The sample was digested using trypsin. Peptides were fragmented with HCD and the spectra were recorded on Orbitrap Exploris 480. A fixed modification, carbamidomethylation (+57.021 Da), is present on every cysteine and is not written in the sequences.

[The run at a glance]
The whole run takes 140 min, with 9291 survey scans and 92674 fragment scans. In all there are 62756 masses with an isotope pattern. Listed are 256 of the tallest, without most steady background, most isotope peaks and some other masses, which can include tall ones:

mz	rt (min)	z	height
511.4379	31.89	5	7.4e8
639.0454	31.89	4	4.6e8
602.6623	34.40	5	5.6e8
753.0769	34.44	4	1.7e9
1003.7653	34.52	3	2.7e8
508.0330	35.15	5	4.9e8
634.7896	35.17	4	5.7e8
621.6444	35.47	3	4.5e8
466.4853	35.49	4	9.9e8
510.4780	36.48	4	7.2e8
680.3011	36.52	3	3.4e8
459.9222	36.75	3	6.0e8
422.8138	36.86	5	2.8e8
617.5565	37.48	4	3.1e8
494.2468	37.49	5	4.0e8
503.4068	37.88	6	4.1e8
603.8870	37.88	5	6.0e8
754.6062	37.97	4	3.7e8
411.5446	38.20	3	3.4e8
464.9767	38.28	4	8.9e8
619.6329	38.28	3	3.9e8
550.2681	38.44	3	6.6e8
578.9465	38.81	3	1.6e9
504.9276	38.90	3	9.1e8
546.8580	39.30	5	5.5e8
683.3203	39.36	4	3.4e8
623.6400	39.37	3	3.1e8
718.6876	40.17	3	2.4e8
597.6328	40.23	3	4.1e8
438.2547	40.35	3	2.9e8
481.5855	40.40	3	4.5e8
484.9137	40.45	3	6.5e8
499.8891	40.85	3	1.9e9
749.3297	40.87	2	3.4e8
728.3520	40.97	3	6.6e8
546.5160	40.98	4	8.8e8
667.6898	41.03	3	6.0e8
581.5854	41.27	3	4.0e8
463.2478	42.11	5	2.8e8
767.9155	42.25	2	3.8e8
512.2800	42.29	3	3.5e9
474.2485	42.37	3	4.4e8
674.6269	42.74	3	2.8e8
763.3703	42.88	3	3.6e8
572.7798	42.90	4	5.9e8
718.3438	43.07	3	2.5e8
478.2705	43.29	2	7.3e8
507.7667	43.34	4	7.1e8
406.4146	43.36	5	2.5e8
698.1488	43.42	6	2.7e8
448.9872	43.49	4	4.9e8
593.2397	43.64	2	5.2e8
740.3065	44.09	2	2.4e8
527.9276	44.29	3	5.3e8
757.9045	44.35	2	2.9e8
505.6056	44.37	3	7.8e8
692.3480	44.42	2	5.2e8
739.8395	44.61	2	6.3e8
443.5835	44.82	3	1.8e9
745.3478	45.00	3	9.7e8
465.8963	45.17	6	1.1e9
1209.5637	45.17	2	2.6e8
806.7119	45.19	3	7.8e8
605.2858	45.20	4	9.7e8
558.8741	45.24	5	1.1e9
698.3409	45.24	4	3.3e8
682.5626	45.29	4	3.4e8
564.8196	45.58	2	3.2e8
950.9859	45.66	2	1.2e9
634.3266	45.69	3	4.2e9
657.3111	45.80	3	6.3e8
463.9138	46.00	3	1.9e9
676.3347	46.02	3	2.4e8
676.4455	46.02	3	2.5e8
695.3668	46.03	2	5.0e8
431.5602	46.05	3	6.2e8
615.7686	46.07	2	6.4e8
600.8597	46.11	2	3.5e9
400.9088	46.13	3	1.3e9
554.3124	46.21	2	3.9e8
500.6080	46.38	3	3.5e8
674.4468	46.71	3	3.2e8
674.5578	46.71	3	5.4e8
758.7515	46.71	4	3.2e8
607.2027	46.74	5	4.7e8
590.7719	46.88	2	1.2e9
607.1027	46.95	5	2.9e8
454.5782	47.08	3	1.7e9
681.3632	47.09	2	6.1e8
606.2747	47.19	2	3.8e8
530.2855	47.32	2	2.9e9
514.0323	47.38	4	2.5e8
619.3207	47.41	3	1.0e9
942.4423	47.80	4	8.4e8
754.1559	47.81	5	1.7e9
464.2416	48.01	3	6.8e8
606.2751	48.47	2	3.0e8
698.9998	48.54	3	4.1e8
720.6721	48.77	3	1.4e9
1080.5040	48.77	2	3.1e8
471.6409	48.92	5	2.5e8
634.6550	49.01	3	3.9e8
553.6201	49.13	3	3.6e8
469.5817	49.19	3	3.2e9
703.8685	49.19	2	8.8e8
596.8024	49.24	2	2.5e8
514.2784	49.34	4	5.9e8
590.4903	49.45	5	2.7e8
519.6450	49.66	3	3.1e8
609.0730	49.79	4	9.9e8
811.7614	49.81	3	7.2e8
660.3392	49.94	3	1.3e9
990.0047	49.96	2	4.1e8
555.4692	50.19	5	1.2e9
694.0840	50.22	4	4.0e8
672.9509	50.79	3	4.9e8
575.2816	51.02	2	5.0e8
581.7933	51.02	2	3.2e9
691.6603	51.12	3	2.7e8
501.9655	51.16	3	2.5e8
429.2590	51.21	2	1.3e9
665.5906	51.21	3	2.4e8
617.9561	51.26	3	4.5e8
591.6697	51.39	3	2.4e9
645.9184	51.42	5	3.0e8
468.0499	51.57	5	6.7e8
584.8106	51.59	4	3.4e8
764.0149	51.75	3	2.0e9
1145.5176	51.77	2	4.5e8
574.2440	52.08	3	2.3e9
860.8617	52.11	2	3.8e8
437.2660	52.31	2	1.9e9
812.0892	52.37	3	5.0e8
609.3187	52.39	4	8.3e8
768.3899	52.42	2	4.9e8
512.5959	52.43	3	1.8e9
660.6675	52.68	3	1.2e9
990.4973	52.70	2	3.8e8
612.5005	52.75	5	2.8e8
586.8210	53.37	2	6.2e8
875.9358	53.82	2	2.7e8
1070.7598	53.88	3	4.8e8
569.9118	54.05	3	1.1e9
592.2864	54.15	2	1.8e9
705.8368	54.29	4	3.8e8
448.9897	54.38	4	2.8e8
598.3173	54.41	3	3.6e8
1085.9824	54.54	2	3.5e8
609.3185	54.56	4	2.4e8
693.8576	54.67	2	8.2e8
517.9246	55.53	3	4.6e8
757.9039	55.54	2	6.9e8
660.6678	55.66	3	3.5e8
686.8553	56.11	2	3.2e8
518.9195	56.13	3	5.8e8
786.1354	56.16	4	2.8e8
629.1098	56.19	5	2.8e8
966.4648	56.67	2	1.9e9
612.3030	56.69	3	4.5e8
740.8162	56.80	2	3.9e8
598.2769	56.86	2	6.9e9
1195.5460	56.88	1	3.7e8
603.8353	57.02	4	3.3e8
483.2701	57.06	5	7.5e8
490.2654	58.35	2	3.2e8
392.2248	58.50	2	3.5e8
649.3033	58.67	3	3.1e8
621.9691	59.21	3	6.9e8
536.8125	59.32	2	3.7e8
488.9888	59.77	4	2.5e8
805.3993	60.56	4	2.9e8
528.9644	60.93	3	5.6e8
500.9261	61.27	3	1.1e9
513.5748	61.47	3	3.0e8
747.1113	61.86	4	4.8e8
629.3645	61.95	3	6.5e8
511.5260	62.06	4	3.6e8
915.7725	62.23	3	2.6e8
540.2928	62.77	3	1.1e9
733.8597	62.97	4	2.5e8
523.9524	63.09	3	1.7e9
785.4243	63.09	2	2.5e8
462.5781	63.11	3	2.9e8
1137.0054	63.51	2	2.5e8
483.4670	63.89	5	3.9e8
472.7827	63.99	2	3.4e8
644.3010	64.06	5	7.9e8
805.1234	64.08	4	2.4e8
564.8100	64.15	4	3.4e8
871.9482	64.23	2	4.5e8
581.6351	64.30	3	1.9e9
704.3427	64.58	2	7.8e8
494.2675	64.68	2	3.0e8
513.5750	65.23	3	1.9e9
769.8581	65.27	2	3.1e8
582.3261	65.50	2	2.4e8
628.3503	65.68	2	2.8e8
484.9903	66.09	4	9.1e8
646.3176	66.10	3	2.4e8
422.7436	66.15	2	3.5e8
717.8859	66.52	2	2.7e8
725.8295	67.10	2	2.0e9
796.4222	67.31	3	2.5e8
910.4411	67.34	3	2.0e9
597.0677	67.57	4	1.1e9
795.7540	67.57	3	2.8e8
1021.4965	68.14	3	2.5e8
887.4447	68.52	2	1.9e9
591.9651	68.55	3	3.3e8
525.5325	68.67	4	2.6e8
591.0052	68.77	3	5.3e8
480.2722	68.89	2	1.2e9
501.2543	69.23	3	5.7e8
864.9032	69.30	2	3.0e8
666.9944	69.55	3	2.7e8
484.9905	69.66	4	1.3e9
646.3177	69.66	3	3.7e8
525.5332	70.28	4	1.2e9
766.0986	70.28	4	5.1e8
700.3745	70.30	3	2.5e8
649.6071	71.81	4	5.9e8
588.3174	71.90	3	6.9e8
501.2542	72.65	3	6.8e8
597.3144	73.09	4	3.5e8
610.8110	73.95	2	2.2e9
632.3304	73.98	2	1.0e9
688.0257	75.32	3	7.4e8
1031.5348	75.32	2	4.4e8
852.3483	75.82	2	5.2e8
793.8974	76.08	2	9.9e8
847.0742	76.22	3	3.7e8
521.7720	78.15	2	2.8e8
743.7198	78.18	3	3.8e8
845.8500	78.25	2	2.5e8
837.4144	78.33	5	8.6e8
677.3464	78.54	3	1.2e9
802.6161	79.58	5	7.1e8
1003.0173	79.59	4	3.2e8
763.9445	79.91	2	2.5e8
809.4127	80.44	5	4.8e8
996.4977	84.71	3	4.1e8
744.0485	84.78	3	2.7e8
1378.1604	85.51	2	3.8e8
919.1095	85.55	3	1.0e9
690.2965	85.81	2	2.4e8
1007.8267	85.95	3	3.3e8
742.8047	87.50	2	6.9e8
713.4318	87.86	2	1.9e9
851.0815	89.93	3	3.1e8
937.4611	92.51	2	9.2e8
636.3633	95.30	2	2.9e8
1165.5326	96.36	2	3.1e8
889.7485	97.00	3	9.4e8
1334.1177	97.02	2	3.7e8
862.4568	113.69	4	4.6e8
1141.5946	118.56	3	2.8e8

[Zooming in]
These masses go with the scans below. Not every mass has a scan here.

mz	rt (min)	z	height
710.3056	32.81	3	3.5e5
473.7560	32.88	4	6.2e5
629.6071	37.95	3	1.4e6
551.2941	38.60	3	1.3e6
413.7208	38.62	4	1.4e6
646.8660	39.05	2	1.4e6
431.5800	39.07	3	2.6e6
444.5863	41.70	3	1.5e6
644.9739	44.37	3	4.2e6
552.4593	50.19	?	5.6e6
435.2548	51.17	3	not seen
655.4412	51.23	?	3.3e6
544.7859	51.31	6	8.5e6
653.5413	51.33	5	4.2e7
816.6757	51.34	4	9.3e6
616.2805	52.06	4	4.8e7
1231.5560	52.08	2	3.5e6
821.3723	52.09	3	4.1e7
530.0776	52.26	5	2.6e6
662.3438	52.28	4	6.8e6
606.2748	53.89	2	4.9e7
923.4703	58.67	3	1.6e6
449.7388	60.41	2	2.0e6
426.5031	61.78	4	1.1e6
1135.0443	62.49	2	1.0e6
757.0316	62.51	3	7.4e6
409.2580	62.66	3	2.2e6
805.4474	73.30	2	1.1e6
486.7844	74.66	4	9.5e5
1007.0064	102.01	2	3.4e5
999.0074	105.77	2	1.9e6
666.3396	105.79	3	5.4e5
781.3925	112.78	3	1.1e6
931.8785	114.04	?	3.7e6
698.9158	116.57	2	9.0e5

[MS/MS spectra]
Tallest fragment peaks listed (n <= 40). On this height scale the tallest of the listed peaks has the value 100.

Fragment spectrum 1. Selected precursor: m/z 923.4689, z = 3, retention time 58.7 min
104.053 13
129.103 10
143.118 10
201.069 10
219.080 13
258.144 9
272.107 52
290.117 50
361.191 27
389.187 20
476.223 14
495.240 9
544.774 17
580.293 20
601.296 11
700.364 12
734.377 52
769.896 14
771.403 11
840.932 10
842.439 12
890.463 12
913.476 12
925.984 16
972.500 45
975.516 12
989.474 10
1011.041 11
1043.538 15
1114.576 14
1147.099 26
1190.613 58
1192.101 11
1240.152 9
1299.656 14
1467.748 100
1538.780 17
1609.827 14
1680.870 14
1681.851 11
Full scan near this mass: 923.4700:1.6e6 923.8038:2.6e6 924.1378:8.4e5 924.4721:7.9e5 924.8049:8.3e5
Putative IDs:
- MSAVSGGSAAVAVAAAPAGGAAAPAAEAKEEK - 0.75
- something else - 0.25
Ions assigned: {"immonium M": 104.053, "y1-H2O": 129.103, "b2-H2O": 201.069, "b2": 219.080, "y2-H2O": 258.144, "b3-H2O": 272.107, "b3": 290.117, "a4": 361.191, "b4": 389.187, "b5": 476.223, "y16²⁺": 734.377, "y17²⁺": 769.896, "y19²⁺": 840.932, "y20²⁺": 890.463, "y21²⁺": 925.984, "y9": 972.500, "y22²⁺": 975.516, "b12": 989.474, "y23²⁺": 1011.041, "y10": 1043.538, "y11": 1114.576, "y27²⁺": 1147.099, "y28²⁺": 1190.613, "y29²⁺": 1240.152, "y14": 1299.656, "y16": 1467.748, "y17": 1538.780, "y18": 1609.827, "y19": 1680.870}

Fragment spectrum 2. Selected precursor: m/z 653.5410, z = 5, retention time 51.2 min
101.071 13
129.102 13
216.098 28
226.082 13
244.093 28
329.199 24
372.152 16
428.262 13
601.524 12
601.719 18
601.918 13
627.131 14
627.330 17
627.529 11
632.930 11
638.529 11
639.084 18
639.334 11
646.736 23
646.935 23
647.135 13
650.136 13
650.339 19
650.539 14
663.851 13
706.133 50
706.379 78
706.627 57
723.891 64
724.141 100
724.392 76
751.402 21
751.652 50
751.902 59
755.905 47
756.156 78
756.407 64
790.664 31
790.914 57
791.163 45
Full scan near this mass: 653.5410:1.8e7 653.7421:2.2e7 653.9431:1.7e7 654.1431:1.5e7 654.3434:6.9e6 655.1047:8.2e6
Putative IDs:
- NEQAGLVGHRDVTDVTGDRGVTVTETKVPGR - 0.60
- something else - 0.40
Ions assigned: {"immonium Q": 101.071, "a2": 216.098, "b2-H2O": 226.082, "b2": 244.093, "y3": 329.199, "b3": 372.152, "y4": 428.262, "precursor-NH3⁵⁺": 650.136, "precursor-NH3⁵⁺ iso1": 650.339, "precursor-NH3⁵⁺ iso2": 650.539}

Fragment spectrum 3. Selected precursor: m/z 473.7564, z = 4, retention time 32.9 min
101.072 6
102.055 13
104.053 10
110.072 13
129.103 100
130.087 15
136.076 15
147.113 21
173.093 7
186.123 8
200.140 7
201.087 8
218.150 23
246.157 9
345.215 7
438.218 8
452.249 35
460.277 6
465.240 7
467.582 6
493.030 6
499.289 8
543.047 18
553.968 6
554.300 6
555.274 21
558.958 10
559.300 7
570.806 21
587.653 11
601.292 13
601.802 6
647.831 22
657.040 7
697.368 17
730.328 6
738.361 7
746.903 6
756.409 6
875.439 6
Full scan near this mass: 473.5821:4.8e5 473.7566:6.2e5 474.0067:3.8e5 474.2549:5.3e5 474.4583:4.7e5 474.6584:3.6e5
Putative IDs:
- SLLNAVANDGGWIYLGTK - 0.60
- M[Oxidation]AARLQRPGLVSSSSTSK - 0.05
- something else - 0.35
The fragments do not clearly separate these candidates.
Ions assigned, assuming the first: {"y1-H2O": 129.103, "y1-NH3": 130.087, "immonium Y": 136.076, "y1": 147.113, "b5": 499.289, "y10²⁺": 555.274, "y12²⁺": 647.831, "y13²⁺": 697.368}

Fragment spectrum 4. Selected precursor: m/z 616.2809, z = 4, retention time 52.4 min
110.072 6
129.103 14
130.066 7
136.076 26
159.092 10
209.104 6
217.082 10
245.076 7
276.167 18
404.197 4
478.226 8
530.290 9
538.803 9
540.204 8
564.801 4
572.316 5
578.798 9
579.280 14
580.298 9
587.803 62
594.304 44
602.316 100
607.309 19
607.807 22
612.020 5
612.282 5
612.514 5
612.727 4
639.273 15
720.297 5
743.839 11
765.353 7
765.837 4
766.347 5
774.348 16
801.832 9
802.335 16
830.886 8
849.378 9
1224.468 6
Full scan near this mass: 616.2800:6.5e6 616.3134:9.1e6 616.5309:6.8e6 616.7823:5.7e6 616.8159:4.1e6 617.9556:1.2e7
Putative IDs:
- HASDEVYLGERDNPNWTSDTR - 0.99
Ions assigned: {"immonium H": 110.072, "immonium Y": 136.076, "immonium W": 159.092, "b2": 209.104, "y2": 276.167, "y4": 478.226, "b5": 540.204, "y5": 579.280, "precursor-NH3⁴⁺": 612.020, "b6": 639.273, "b13²⁺": 743.839, "y6": 765.353, "y13-NH3²⁺": 765.837, "y13²⁺": 774.348, "b7": 802.335, "y14²⁺": 830.886, "b15²⁺": 849.378}

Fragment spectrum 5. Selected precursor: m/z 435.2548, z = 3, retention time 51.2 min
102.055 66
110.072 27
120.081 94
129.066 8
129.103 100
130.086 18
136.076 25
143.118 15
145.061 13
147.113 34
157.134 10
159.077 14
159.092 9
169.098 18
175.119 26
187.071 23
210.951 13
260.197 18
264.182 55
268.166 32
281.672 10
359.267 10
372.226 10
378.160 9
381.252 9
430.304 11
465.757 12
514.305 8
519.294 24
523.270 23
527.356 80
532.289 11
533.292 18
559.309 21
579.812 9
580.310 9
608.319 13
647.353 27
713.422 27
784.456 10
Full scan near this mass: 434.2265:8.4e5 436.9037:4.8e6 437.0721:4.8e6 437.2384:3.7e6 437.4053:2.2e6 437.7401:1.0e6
Putative IDs:
- SKGVFAGEPAVIK as its M+1 isotope - 0.99
Ions assigned: {"immonium E": 102.055, "immonium F": 120.081, "int(AG)": 129.066, "y1-H2O": 129.103, "y1-NH3": 130.086, "y1": 147.113, "int(GE-CO)": 159.077, "int(PA)": 169.098, "int(GE)": 187.071, "y2": 260.197, "y5²⁺": 264.182, "int(PAV)": 268.166, "y3": 359.267, "b4": 372.226, "int(PAVI)": 381.252, "y4": 430.304, "b5": 519.294, "y5": 527.356, "b7": 647.353, "y7": 713.422, "y8": 784.456}

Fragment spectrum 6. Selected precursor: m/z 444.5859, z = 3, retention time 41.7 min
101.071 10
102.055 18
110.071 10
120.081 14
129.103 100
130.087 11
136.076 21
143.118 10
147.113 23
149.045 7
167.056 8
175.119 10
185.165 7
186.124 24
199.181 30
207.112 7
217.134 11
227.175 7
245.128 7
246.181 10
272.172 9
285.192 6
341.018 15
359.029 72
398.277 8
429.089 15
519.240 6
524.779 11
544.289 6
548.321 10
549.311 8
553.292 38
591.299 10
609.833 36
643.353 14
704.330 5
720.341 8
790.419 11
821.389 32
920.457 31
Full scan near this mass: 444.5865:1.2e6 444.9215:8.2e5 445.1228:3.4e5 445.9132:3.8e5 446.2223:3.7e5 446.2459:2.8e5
Putative IDs:
- ILGKVTESEEVK - 0.99
Ions assigned: {"immonium E": 102.055, "y1-H2O": 129.103, "y1-NH3": 130.087, "y1": 147.113, "a2": 199.181, "b2": 227.175, "y2": 246.181, "int(GKV)": 285.192, "int(LGKV)": 398.277, "y9²⁺": 524.779, "y10-H2O²⁺": 544.289, "y10²⁺": 553.292, "y5": 591.299, "y11²⁺": 609.833, "y6": 720.341, "y7": 821.389, "y8": 920.457}

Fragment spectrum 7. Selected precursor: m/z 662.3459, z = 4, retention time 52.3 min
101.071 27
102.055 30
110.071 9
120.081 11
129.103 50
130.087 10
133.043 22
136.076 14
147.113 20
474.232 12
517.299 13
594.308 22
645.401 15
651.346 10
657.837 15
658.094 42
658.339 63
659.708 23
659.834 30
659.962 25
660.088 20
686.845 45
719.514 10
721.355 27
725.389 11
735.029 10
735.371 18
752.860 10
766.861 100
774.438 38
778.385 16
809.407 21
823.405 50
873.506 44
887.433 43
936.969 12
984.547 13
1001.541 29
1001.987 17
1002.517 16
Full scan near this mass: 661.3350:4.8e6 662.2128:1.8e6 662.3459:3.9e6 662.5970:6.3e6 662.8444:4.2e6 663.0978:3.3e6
Putative IDs:
- TRTDLLSREDQGCIQVEKLQEK - 0.99
Ions assigned: {"immonium Q": 101.071, "immonium E": 102.055, "y1-H2O": 129.103, "y1-NH3": 130.087, "immonium C(cam)": 133.043, "y1": 147.113, "b4": 474.232, "y4": 517.299, "b10²⁺": 594.308, "precursor-H2O⁴⁺": 657.837, "precursor-NH3⁴⁺": 658.094, "b11²⁺": 658.339, "b12²⁺": 686.845, "b13²⁺": 766.861, "y6": 774.438, "b14²⁺": 823.405, "y7": 873.506, "b15²⁺": 887.433, "b16²⁺": 936.969, "y8-NH3": 984.547}

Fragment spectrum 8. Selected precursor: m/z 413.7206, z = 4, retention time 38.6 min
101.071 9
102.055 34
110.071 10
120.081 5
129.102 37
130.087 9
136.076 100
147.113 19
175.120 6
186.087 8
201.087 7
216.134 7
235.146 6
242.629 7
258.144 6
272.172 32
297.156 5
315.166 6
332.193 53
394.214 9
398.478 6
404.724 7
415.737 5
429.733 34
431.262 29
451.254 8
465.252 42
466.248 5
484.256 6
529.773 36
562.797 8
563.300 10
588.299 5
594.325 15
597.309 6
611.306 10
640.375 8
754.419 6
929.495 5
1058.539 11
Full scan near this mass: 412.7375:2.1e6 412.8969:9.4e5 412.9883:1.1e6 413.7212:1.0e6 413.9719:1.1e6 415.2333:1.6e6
Putative IDs:
- AKHHLAEAAEYVGQK - 0.99
Ions assigned: {"immonium Q": 101.071, "immonium E": 102.055, "immonium H": 110.071, "y1-H2O": 129.102, "y1-NH3": 130.087, "immonium Y": 136.076, "y1": 147.113, "int(GQ)": 186.087, "int(AE)": 201.087, "y4²⁺": 216.134, "y2-NH3": 258.144, "y3-NH3": 315.166, "y3": 332.193, "b7²⁺": 394.214, "b8²⁺": 429.733, "y4": 431.262, "b9²⁺": 465.252, "b10²⁺": 529.773, "y5": 594.325, "b11²⁺": 611.306, "b6-H2O": 640.375, "b9": 929.495, "b10": 1058.539}

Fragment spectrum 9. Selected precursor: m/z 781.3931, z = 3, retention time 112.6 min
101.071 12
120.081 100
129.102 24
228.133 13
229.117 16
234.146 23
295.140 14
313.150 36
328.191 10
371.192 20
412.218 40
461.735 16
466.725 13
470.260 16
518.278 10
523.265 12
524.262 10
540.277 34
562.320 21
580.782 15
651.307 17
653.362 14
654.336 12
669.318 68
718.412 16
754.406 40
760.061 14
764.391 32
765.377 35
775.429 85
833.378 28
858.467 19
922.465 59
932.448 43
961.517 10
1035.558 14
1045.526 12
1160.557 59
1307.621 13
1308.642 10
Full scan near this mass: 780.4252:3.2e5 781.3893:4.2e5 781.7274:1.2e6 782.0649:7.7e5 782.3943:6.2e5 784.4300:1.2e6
Putative IDs:
- IREHTGEVLFPVMFSGM[Oxidation]TFK - 0.30
- IREHTGEVLFPVM[Oxidation]FSGMTFK - 0.05
- something else - 0.65
The fragments leave the site open.
Ions assigned, assuming the first: {"immonium F": 120.081, "y1-H2O": 129.102, "b8²⁺": 461.735, "b9²⁺": 518.278, "y4-H2O": 524.262, "y10²⁺": 580.782, "precursor-CH4SO³⁺": 760.061, "y7": 833.378, "b8": 922.465, "b9": 1035.558, "y10": 1160.557, "y11": 1307.621}

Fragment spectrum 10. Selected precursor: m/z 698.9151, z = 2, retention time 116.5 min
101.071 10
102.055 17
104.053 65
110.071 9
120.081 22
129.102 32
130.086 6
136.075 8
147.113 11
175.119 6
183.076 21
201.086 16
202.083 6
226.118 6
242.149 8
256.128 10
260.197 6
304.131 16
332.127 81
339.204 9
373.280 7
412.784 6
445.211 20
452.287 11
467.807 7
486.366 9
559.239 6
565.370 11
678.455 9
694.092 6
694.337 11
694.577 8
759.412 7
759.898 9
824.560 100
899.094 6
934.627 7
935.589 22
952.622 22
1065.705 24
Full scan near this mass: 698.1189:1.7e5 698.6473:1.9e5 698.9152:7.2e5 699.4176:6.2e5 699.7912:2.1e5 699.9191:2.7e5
Putative IDs:
- [Acetyl]-SAMLQPQIILLK - 0.99
Ions assigned: {"immonium Q": 101.071, "a1": 102.055, "immonium M": 104.053, "y1-H2O": 129.102, "y1-NH3": 130.086, "y1": 147.113, "b2-H2O": 183.076, "b2": 201.086, "int(QP)": 226.118, "int(LQ)": 242.149, "y2": 260.197, "a3": 304.131, "b3": 332.127, "int(LQP)": 339.204, "y3": 373.280, "y7²⁺": 412.784, "b4": 445.211, "int(PQII)": 452.287, "y4": 486.366, "int(PQIIL)": 565.370, "int(PQIILL)": 678.455, "y7": 824.560, "y8-NH3": 935.589, "y8": 952.622, "y9": 1065.705}

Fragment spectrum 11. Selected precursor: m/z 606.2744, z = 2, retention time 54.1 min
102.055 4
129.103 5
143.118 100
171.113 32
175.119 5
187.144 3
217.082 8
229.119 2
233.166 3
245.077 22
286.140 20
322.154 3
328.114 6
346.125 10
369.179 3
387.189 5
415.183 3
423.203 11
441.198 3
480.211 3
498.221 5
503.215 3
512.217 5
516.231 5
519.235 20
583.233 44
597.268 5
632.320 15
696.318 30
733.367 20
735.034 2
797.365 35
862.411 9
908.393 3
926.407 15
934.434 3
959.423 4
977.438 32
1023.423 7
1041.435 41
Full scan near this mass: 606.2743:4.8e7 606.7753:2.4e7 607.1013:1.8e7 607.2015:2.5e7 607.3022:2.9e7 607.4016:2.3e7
Putative IDs:
- GIDETICTM[Oxidation]R - 0.99
Ions assigned: {"immonium E": 102.055, "a2": 143.118, "b2": 171.113, "y1": 175.119, "int(DE-CO)": 217.082, "int(ID)": 229.119, "int(DE)": 245.077, "b3": 286.140, "y2": 322.154, "int(DET-H2O)": 328.114, "int(DET)": 346.125, "a4": 387.189, "b4": 415.183, "y3": 423.203, "b5-H2O": 498.221, "y8-H2O²⁺": 512.217, "b5": 516.231, "y4-CH4SO": 519.235, "y4": 583.233, "precursor-H2O²⁺": 597.268, "y5-CH4SO": 632.320, "y5": 696.318, "y6-CH4SO": 733.367, "y6": 797.365, "y7-CH4SO": 862.411, "y7-H2O": 908.393, "y7": 926.407, "y8-CH4SO": 977.438, "y8-H2O": 1023.423, "y8": 1041.435}

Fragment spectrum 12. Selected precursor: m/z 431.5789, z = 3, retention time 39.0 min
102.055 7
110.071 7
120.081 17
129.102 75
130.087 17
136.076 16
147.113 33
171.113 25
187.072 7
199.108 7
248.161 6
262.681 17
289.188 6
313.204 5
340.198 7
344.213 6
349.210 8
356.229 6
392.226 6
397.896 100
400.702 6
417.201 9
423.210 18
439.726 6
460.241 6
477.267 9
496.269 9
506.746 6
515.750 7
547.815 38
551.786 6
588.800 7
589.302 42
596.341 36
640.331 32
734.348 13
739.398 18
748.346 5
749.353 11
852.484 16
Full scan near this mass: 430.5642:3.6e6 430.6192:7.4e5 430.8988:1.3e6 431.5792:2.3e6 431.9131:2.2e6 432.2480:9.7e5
Putative IDs:
- TPGGKLVYQTTK - 0.99
Ions assigned: {"y1-H2O": 129.102, "y1-NH3": 130.087, "immonium Y": 136.076, "y1": 147.113, "a2": 171.113, "b2": 199.108, "y2": 248.161, "int(PGGK)": 340.198, "y3": 349.210, "int(GGKL)": 356.229, "y11³⁺": 397.896, "y4-NH3": 460.241, "y4": 477.267, "y10²⁺": 547.815, "y11²⁺": 596.341, "y5": 640.331, "y6": 739.398, "y7": 852.484}

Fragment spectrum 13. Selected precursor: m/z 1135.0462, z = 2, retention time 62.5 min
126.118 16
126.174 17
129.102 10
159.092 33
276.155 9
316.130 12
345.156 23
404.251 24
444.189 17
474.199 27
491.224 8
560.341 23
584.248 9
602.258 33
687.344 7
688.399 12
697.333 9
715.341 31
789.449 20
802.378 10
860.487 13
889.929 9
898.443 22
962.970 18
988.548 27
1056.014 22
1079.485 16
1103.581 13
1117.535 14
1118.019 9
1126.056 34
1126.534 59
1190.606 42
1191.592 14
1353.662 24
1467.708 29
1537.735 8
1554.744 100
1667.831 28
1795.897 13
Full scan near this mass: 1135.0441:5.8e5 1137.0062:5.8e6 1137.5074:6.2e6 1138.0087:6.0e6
Putative IDs:
- SAWEQISNYSDQATQGVKEK - 0.99
Ions assigned: {"y1-H2O": 129.102, "immonium W": 159.092, "y2": 276.155, "int(WE)": 316.130, "b3": 345.156, "y3": 404.251, "int(WEQ)": 444.189, "b4": 474.199, "y5": 560.341, "b5-H2O": 584.248, "b5": 602.258, "a6": 687.344, "y6": 688.399, "b6-H2O": 697.333, "b6": 715.341, "y7": 789.449, "b7": 802.378, "y8": 860.487, "y16-NH3²⁺": 889.929, "y16²⁺": 898.443, "y17²⁺": 962.970, "y9": 988.548, "y18²⁺": 1056.014, "b9": 1079.485, "y10": 1103.581, "precursor-NH3²⁺": 1126.534, "y11": 1190.606, "y12": 1353.662, "y13": 1467.708, "y14-NH3": 1537.735, "y14": 1554.744, "y15": 1667.831, "y16": 1795.897}

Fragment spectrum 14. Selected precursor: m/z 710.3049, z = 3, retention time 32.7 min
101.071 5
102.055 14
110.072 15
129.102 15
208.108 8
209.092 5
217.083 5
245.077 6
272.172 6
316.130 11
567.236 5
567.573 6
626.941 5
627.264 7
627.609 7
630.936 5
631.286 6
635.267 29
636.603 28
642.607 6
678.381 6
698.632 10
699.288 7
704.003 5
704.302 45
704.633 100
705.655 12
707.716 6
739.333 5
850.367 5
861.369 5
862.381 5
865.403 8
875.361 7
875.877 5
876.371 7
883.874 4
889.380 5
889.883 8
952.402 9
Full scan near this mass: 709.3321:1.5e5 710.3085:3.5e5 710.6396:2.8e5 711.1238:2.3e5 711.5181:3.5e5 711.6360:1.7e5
Putative IDs:
- QPHQEEEHEQKEEHEW - 0.60
- something else - 0.40
Ions assigned: {"a1": 101.071, "immonium E": 102.055, "immonium H": 110.072, "b2-H2O": 208.108, "b2-NH3": 209.092, "y2-H2O": 316.130, "y14³⁺": 635.267, "precursor-H2O³⁺": 704.302, "precursor-NH3³⁺": 704.633, "y13-NH3²⁺": 875.361, "y13²⁺": 883.874, "b14-H2O²⁺": 889.380, "b14-NH3²⁺": 889.883, "y14²⁺": 952.402}

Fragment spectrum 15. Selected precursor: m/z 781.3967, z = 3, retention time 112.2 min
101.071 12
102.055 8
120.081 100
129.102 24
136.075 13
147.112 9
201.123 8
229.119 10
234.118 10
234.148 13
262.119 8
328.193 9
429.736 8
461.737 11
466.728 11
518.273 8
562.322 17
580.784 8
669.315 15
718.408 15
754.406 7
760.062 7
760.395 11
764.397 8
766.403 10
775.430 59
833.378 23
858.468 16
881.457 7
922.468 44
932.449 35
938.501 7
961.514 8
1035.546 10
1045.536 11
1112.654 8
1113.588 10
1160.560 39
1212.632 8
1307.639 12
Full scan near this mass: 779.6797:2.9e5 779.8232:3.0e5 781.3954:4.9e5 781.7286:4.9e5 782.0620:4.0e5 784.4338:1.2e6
Putative IDs:
- IREHTGEVLFPVMFSGM[Oxidation]TFK - 0.85
- something else - 0.15
Ions assigned: {"immonium E": 102.055, "immonium F": 120.081, "y1-H2O": 129.102, "y1": 147.112, "int(EV-CO)": 201.123, "int(EV)": 229.119, "b8²⁺": 461.737, "b9²⁺": 518.273, "y10²⁺": 580.784, "precursor-CH4SO³⁺": 760.062, "y13²⁺": 760.395, "y7": 833.378, "b8": 922.468, "b9": 1035.546, "y10": 1160.560, "y11": 1307.639}

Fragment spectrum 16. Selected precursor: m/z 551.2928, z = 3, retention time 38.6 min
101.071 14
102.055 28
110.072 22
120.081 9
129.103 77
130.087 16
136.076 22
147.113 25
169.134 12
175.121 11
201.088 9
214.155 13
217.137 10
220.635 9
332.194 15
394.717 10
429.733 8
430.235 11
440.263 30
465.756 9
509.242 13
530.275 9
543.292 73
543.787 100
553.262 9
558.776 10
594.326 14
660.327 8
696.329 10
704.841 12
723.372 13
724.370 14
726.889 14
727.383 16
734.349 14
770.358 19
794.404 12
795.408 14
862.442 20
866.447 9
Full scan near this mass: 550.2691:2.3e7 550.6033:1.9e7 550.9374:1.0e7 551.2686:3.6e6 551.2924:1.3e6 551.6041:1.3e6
Same neutral mass as scan 8, at another charge and at about the same time. Shared peaks include that scan's b8²⁺, y1, y3 and y5.
Putative IDs:
- AKHHLAEAAEYVGQK - 0.90
Ions assigned: {"immonium Q": 101.071, "immonium E": 102.055, "immonium H": 110.072, "y1-H2O": 129.103, "y1-NH3": 130.087, "immonium Y": 136.076, "y1": 147.113, "y3": 332.194, "b8²⁺": 429.733, "y5": 594.326, "y6": 723.372, "y7": 794.404}

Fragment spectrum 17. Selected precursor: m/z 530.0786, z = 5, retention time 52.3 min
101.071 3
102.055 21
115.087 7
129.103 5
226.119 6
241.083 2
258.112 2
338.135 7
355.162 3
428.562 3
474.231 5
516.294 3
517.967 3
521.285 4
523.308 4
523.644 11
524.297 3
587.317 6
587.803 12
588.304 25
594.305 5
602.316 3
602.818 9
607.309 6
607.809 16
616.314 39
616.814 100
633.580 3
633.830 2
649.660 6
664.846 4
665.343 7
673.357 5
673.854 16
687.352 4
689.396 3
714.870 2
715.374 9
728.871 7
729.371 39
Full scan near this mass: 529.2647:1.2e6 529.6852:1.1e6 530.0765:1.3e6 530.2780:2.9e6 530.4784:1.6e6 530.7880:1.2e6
Putative IDs:
- TRTDLLSREDQGCIQVEKLQEK - 0.60
- something else - 0.40
Ions assigned: {"immonium Q": 101.071, "immonium E": 102.055, "y1-H2O": 129.103, "b4": 474.231, "b5": 587.317, "b10²⁺": 594.305, "y16³⁺": 649.660, "y17³⁺": 687.352}

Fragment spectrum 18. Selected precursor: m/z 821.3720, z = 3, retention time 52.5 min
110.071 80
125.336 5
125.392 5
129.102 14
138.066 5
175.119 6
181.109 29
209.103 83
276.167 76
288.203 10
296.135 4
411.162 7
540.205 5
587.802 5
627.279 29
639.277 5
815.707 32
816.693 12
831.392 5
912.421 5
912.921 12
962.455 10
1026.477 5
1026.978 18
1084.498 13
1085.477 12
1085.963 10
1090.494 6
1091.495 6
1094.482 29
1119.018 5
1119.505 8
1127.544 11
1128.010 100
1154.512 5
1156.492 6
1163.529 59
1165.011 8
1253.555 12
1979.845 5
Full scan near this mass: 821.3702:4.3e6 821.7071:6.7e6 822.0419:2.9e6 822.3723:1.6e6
The same neutral mass as scan 4, in a different charge state and at about the same time. Recurring here: that scan's b2, b5, b6 and y2.
Putative IDs:
- HASDEVYLGERDNPNWTSDTR - 0.90
Ions assigned: {"immonium H": 110.071, "y1": 175.119, "a2": 181.109, "b2": 209.103, "y2": 276.167, "b3": 296.135, "b4": 411.162, "b5": 540.205, "b6": 639.277, "y15²⁺": 912.421, "y17²⁺": 1026.477, "y9": 1090.494, "y9 iso1": 1091.495, "y20-NH3²⁺": 1154.512}

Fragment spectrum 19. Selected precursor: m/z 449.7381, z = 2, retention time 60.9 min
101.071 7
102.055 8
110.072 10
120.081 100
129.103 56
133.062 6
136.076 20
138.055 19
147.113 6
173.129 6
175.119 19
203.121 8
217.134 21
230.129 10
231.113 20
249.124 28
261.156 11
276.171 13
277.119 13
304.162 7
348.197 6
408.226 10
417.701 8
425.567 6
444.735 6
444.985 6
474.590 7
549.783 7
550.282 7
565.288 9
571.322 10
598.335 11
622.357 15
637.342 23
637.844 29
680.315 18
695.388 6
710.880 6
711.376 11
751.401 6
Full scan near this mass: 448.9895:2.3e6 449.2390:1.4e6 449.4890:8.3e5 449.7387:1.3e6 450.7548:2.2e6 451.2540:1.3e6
Putative IDs:
- FETLFKN - 0.70
- something else - 0.30
Ions assigned: {"immonium E": 102.055, "immonium F": 120.081, "y1": 133.062, "a2": 249.124, "y2": 261.156, "b2": 277.119, "y3": 408.226, "y5": 622.357, "y6": 751.401}

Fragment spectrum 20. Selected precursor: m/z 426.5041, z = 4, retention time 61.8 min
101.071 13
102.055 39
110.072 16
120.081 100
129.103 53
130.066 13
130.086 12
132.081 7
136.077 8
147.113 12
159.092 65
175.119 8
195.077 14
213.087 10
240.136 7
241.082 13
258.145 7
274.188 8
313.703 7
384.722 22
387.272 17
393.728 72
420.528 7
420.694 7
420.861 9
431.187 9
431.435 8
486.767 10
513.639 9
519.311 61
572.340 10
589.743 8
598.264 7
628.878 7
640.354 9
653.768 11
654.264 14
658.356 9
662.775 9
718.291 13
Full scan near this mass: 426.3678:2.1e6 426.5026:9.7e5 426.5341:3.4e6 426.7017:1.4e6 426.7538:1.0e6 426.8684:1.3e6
Putative IDs:
- FGNKLKEIEEKLVR - 0.90
Ions assigned: {"immonium E": 102.055, "immonium F": 120.081, "y1": 175.119, "y2": 274.188, "y5-H2O²⁺": 313.703, "y3": 387.272, "y13³⁺": 519.311, "y9²⁺": 572.340, "y10²⁺": 628.878}

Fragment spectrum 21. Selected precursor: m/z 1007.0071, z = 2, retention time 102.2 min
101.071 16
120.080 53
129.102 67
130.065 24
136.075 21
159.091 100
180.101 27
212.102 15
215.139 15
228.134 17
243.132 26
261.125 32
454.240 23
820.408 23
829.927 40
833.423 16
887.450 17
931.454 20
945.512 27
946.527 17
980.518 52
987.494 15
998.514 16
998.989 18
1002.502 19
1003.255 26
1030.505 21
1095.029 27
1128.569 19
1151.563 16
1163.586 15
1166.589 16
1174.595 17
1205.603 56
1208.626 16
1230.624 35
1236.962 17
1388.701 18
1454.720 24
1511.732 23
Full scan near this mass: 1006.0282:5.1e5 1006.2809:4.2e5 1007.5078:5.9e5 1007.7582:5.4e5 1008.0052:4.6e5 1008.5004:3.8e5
Putative IDs:
- LM[Oxidation]LQSTDDLPLNFGFTGK - 0.90
Ions assigned: {"immonium Q": 101.071, "immonium F": 120.080, "y1-H2O": 129.102, "b2": 261.125, "y15²⁺": 820.408, "y9": 980.518, "y11": 1208.626, "y14": 1511.732}

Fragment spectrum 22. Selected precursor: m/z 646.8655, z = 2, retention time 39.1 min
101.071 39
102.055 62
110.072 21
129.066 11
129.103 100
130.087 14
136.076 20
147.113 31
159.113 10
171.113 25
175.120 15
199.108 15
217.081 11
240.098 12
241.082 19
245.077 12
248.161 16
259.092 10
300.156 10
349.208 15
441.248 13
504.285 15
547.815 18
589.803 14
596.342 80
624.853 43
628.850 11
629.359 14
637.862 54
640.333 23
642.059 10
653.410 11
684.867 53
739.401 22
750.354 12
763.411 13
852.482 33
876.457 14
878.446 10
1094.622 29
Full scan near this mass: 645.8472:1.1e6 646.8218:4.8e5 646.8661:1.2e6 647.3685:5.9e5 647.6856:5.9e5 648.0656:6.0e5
Same neutral mass as scan 12, in a different charge state and at about the same time. The peaks in common include that scan's y1, y2, y3, y5, y6, y7, y10²⁺ and y11²⁺.
Putative IDs:
- TPGGKLVYQTTK - 0.99
Ions assigned: {"immonium Q": 101.071, "y1-H2O": 129.103, "y1-NH3": 130.087, "immonium Y": 136.076, "y1": 147.113, "a2": 171.113, "b2": 199.108, "y2": 248.161, "y3": 349.208, "b5": 441.248, "int(LVYQ)": 504.285, "y10²⁺": 547.815, "y11²⁺": 596.342, "precursor-H2O²⁺": 637.862, "y5": 640.333, "y6": 739.401, "y7": 852.482, "y10": 1094.622}

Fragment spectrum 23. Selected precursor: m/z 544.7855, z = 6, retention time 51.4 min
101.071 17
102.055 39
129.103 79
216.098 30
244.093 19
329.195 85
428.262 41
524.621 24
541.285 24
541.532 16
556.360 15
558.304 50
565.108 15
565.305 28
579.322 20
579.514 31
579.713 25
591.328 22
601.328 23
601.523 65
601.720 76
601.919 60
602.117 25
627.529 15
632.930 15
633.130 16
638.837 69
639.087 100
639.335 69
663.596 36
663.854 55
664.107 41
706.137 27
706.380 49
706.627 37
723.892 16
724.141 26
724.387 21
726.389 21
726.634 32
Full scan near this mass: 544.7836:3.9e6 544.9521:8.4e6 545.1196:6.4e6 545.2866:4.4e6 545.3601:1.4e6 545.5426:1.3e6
Putative IDs:
- NEQAGLVGHRDVTDVTGDRGVTVTETKVPGR - 0.60
- something else - 0.40
Ions assigned: {"immonium Q": 101.071, "immonium E": 102.055, "a2": 216.098, "b2": 244.093, "y3": 329.195, "y4": 428.262, "y15³⁺": 524.621, "y5": 556.360, "y16³⁺": 558.304, "y17³⁺": 591.328}

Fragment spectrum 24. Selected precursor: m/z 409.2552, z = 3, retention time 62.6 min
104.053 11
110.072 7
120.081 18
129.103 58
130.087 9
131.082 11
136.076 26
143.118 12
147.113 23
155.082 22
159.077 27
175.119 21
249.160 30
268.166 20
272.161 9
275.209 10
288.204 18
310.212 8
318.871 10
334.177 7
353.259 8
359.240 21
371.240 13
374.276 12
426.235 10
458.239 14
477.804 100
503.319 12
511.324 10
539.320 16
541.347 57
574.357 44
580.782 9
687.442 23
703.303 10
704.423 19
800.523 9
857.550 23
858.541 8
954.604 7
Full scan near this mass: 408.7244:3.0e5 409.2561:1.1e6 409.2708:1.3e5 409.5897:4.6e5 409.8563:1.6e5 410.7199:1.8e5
Putative IDs:
- TGLPGLIAEVKK - 0.99
Ions assigned: {"y1-H2O": 129.103, "y1-NH3": 130.087, "a2": 131.082, "y1": 147.113, "int(PG)": 155.082, "b2": 159.077, "int(GLP)": 268.166, "b3": 272.161, "y2": 275.209, "y9³⁺": 318.871, "y3": 374.276, "b5": 426.235, "y9²⁺": 477.804, "y4": 503.319, "a6": 511.324, "b6": 539.320, "y5": 574.357, "y6": 687.442, "y7": 800.523, "y8": 857.550, "y9": 954.604}

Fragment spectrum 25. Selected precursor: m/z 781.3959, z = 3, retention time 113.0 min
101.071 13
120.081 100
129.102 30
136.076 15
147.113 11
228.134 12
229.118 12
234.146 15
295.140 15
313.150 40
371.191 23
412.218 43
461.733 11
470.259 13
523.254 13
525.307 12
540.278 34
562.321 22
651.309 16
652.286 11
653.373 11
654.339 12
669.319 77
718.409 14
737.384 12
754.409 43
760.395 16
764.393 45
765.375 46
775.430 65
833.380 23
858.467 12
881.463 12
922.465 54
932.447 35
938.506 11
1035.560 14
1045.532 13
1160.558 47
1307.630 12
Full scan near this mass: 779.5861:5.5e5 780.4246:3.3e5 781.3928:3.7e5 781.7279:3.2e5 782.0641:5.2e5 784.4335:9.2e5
Putative IDs:
- IREHTGEVLFPVMFSGM[Oxidation]TFK - 0.35
- IREHTGEVLFPVM[Oxidation]FSGMTFK - 0.05
- something else - 0.60
The fragments leave the site open.
Ions assigned, assuming the first: {"immonium F": 120.081, "y1-H2O": 129.102, "y1": 147.113, "b8²⁺": 461.733, "y9-H2O²⁺": 523.254, "y13²⁺": 760.395, "y7": 833.380, "b8": 922.465, "b9": 1035.560, "y10": 1160.558, "y11": 1307.630}

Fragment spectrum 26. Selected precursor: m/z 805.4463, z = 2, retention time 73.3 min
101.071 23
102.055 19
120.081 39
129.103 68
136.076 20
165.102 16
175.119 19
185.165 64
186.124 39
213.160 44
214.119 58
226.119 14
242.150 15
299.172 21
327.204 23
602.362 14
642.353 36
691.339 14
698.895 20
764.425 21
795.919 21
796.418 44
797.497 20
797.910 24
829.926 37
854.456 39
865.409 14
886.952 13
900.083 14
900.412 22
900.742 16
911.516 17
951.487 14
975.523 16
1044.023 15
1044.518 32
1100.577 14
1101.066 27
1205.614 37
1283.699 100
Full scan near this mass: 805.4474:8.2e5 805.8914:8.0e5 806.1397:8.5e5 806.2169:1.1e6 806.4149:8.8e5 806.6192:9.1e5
Putative IDs:
- NVLPSSTNPTRPLTL - 0.55
- something else - 0.45
Ions assigned: {"a2": 186.124, "b2": 214.119, "b3": 327.204, "y12²⁺": 642.353, "y13²⁺": 698.895, "y7": 797.497, "y12": 1283.699}

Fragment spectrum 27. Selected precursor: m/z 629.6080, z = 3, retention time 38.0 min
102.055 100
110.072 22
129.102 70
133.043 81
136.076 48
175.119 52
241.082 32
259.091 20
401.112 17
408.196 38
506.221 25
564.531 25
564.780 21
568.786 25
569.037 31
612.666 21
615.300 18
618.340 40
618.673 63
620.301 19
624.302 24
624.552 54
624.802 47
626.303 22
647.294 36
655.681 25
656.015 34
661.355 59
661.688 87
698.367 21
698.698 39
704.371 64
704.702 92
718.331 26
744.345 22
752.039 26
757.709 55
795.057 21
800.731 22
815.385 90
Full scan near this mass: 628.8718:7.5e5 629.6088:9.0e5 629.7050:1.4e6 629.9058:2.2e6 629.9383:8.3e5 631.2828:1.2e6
Putative IDs:
- ANTHQCLSCPAASRPGC - 0.60
- something else - 0.40
Ions assigned: {"immonium H": 110.072, "immonium C(cam)": 133.043, "y8²⁺": 408.196, "y6": 647.294, "y7": 718.331, "y8": 815.385}

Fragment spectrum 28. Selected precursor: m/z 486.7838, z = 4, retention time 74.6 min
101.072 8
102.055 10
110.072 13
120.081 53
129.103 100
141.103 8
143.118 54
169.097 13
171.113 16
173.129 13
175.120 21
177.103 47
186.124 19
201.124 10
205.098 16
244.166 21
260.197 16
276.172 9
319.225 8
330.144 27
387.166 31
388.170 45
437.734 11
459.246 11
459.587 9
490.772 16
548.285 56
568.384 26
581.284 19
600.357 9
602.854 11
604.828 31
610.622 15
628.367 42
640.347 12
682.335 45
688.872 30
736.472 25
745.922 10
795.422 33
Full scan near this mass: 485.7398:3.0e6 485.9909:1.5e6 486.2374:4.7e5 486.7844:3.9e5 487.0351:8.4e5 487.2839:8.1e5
Putative IDs:
- AVGKVLPALN[Deamidated]GKLTGMAFR - 0.99
Ions assigned: {"immonium F": 120.081, "int(PA-CO)": 141.103, "a2": 143.118, "int(PA)": 169.097, "b2": 171.113, "y1": 175.120, "int(GK)": 186.124, "y13³⁺": 459.587, "y9²⁺": 490.772, "y10²⁺": 548.285, "b6": 568.384, "y5": 581.284, "y11²⁺": 604.828, "y12²⁺": 640.347, "y6": 682.335, "y13²⁺": 688.872, "b8": 736.472, "y7": 795.422}

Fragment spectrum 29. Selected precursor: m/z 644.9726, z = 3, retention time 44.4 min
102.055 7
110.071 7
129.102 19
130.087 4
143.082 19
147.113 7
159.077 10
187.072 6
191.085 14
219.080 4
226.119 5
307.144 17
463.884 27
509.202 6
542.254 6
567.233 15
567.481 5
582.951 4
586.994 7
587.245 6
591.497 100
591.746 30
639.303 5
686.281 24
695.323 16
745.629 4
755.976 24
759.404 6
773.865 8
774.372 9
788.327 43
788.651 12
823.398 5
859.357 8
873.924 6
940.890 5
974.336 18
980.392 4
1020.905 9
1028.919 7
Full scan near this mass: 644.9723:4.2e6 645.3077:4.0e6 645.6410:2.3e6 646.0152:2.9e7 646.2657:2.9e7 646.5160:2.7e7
Putative IDs:
- DATVNKMGEYKDYAAEK - 0.90
Ions assigned: {"immonium E": 102.055, "y1-H2O": 129.102, "y1-NH3": 130.087, "y1": 147.113, "a2": 159.077, "b2": 187.072, "y15³⁺": 582.951, "precursor-NH3³⁺": 639.303, "y13²⁺": 773.865, "y13²⁺ iso1": 774.372, "y14²⁺": 823.398, "y15²⁺": 873.924}

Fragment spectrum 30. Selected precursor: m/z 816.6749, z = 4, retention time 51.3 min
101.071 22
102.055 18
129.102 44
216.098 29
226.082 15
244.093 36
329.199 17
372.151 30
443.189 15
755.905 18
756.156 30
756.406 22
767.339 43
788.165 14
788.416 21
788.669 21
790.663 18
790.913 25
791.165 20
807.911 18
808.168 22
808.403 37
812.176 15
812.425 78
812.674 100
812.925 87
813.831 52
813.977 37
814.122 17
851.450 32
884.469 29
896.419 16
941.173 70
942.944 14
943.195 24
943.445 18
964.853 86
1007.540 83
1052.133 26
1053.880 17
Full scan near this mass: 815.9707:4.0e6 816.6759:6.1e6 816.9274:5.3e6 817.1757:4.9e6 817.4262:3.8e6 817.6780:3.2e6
Putative IDs:
- NEQAGLVGHRDVTDVTGDRGVTVTETKVPGR - 0.60
- something else - 0.40
Ions assigned: {"immonium Q": 101.071, "immonium E": 102.055, "a2": 216.098, "b2-H2O": 226.082, "b2": 244.093, "y3": 329.199, "b3": 372.151, "b4": 443.189, "y29⁴⁺": 755.905, "y29⁴⁺ iso1": 756.156, "y29⁴⁺ iso2": 756.406, "y30⁴⁺": 788.165, "y30⁴⁺ iso1": 788.416, "y30⁴⁺ iso2": 788.669, "precursor-H2O⁴⁺": 812.176, "precursor-NH3⁴⁺": 812.425, "precursor-NH3⁴⁺ iso1": 812.674, "precursor-NH3⁴⁺ iso2": 812.925, "y24³⁺": 851.450, "y25³⁺": 884.469, "y27³⁺": 941.173, "y28³⁺": 964.853, "y29³⁺": 1007.540}

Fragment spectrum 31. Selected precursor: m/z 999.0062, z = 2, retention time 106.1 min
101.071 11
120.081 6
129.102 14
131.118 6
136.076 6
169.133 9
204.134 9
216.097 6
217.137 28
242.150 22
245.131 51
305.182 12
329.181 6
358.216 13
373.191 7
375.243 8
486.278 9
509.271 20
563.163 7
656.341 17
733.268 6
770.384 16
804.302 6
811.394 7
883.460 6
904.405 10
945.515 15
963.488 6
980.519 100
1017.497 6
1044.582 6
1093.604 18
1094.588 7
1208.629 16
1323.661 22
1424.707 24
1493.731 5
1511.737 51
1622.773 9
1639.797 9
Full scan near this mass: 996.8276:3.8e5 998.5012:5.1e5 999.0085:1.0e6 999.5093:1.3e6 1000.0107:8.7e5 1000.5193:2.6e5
Against scan 21, the neutral mass is about 16.00 Da lighter. The peaks in common include that scan's y9, y11 and y14.
Putative IDs:
- LMLQSTDDLPLNFGFTGK - 0.99
Ions assigned: {"immonium Q": 101.071, "immonium F": 120.081, "y1-H2O": 129.102, "y2": 204.134, "int(QS)": 216.097, "a2": 217.137, "int(LQ)": 242.150, "b2": 245.131, "y3": 305.182, "int(LQS)": 329.181, "b3": 358.216, "int(MLQ)": 373.191, "b4": 486.278, "y5": 509.271, "y6": 656.341, "y7": 770.384, "y15-H2O²⁺": 811.394, "y8": 883.460, "b8": 904.405, "y9-NH3": 963.488, "y9": 980.519, "b9": 1017.497, "y10": 1093.604, "y11": 1208.629, "y12": 1323.661, "y13": 1424.707, "y14-H2O": 1493.731, "y14": 1511.737, "y15-NH3": 1622.773, "y15": 1639.797}

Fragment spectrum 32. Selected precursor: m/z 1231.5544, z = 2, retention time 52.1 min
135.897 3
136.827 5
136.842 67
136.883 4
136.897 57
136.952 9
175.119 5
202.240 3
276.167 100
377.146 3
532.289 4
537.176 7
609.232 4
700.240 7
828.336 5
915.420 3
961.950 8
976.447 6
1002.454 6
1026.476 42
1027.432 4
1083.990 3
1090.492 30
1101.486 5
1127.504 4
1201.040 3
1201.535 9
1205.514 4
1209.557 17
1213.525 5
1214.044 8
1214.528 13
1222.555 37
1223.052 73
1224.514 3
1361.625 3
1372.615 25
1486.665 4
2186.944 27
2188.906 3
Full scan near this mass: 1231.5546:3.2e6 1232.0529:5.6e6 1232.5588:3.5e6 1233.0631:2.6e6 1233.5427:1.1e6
The same neutral mass as scan 18, at another charge and at about the same time. Shared peaks include that scan's y1, y2, y9 and y17²⁺.
Putative IDs:
- HASDEVYLGERDNPNWTSDTR - 0.99
Ions assigned: {"y1": 175.119, "y2": 276.167, "b8": 915.420, "y16²⁺": 961.950, "y8": 976.447, "y17²⁺": 1026.476, "y18²⁺": 1083.990, "y9": 1090.492, "b10": 1101.486, "y19²⁺": 1127.504, "y10": 1205.514, "precursor-H2O²⁺": 1222.555, "precursor-H2O²⁺ iso1": 1223.052, "y11": 1361.625, "b12": 1372.615, "b13": 1486.665, "b19": 2186.944}

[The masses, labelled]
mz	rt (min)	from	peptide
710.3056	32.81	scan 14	QPHQEEEHEQKEEHEW (uncertain)
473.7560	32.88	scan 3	SLLNAVANDGGWIYLGTK (uncertain)
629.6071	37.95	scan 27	ANTHQCLSCPAASRPGC (uncertain)
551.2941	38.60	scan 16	AKHHLAEAAEYVGQK
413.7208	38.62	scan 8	AKHHLAEAAEYVGQK
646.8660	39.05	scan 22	TPGGKLVYQTTK
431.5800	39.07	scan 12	TPGGKLVYQTTK
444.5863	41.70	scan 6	ILGKVTESEEVK
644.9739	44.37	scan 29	DATVNKMGEYKDYAAEK
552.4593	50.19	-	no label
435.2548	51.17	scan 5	SKGVFAGEPAVIK as its M+1 isotope
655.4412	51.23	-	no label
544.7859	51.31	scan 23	NEQAGLVGHRDVTDVTGDRGVTVTETKVPGR (uncertain)
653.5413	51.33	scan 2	NEQAGLVGHRDVTDVTGDRGVTVTETKVPGR (uncertain)
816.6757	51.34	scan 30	NEQAGLVGHRDVTDVTGDRGVTVTETKVPGR (uncertain)
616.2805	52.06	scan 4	HASDEVYLGERDNPNWTSDTR
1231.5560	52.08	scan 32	HASDEVYLGERDNPNWTSDTR
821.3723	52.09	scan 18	HASDEVYLGERDNPNWTSDTR
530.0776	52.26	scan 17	TRTDLLSREDQGCIQVEKLQEK (uncertain)
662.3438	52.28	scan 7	TRTDLLSREDQGCIQVEKLQEK
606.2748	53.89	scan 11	GIDETICTM[Oxidation]R
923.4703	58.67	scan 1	MSAVSGGSAAVAVAAAPAGGAAAPAAEAKEEK (uncertain)
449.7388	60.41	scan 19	FETLFKN (uncertain)
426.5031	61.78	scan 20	FGNKLKEIEEKLVR
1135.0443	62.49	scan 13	SAWEQISNYSDQATQGVKEK
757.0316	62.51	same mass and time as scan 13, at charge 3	SAWEQISNYSDQATQGVKEK
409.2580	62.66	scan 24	TGLPGLIAEVKK
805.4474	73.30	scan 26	NVLPSSTNPTRPLTL (uncertain)
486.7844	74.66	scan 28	AVGKVLPALN[Deamidated]GKLTGMAFR
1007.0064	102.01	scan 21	LM[Oxidation]LQSTDDLPLNFGFTGK
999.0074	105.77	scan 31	LMLQSTDDLPLNFGFTGK
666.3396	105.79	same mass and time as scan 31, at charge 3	LMLQSTDDLPLNFGFTGK
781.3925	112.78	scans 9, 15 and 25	IREHTGEVLFPVMFSGM[Oxidation]TFK
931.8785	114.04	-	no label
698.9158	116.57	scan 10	[Acetyl]-SAMLQPQIILLK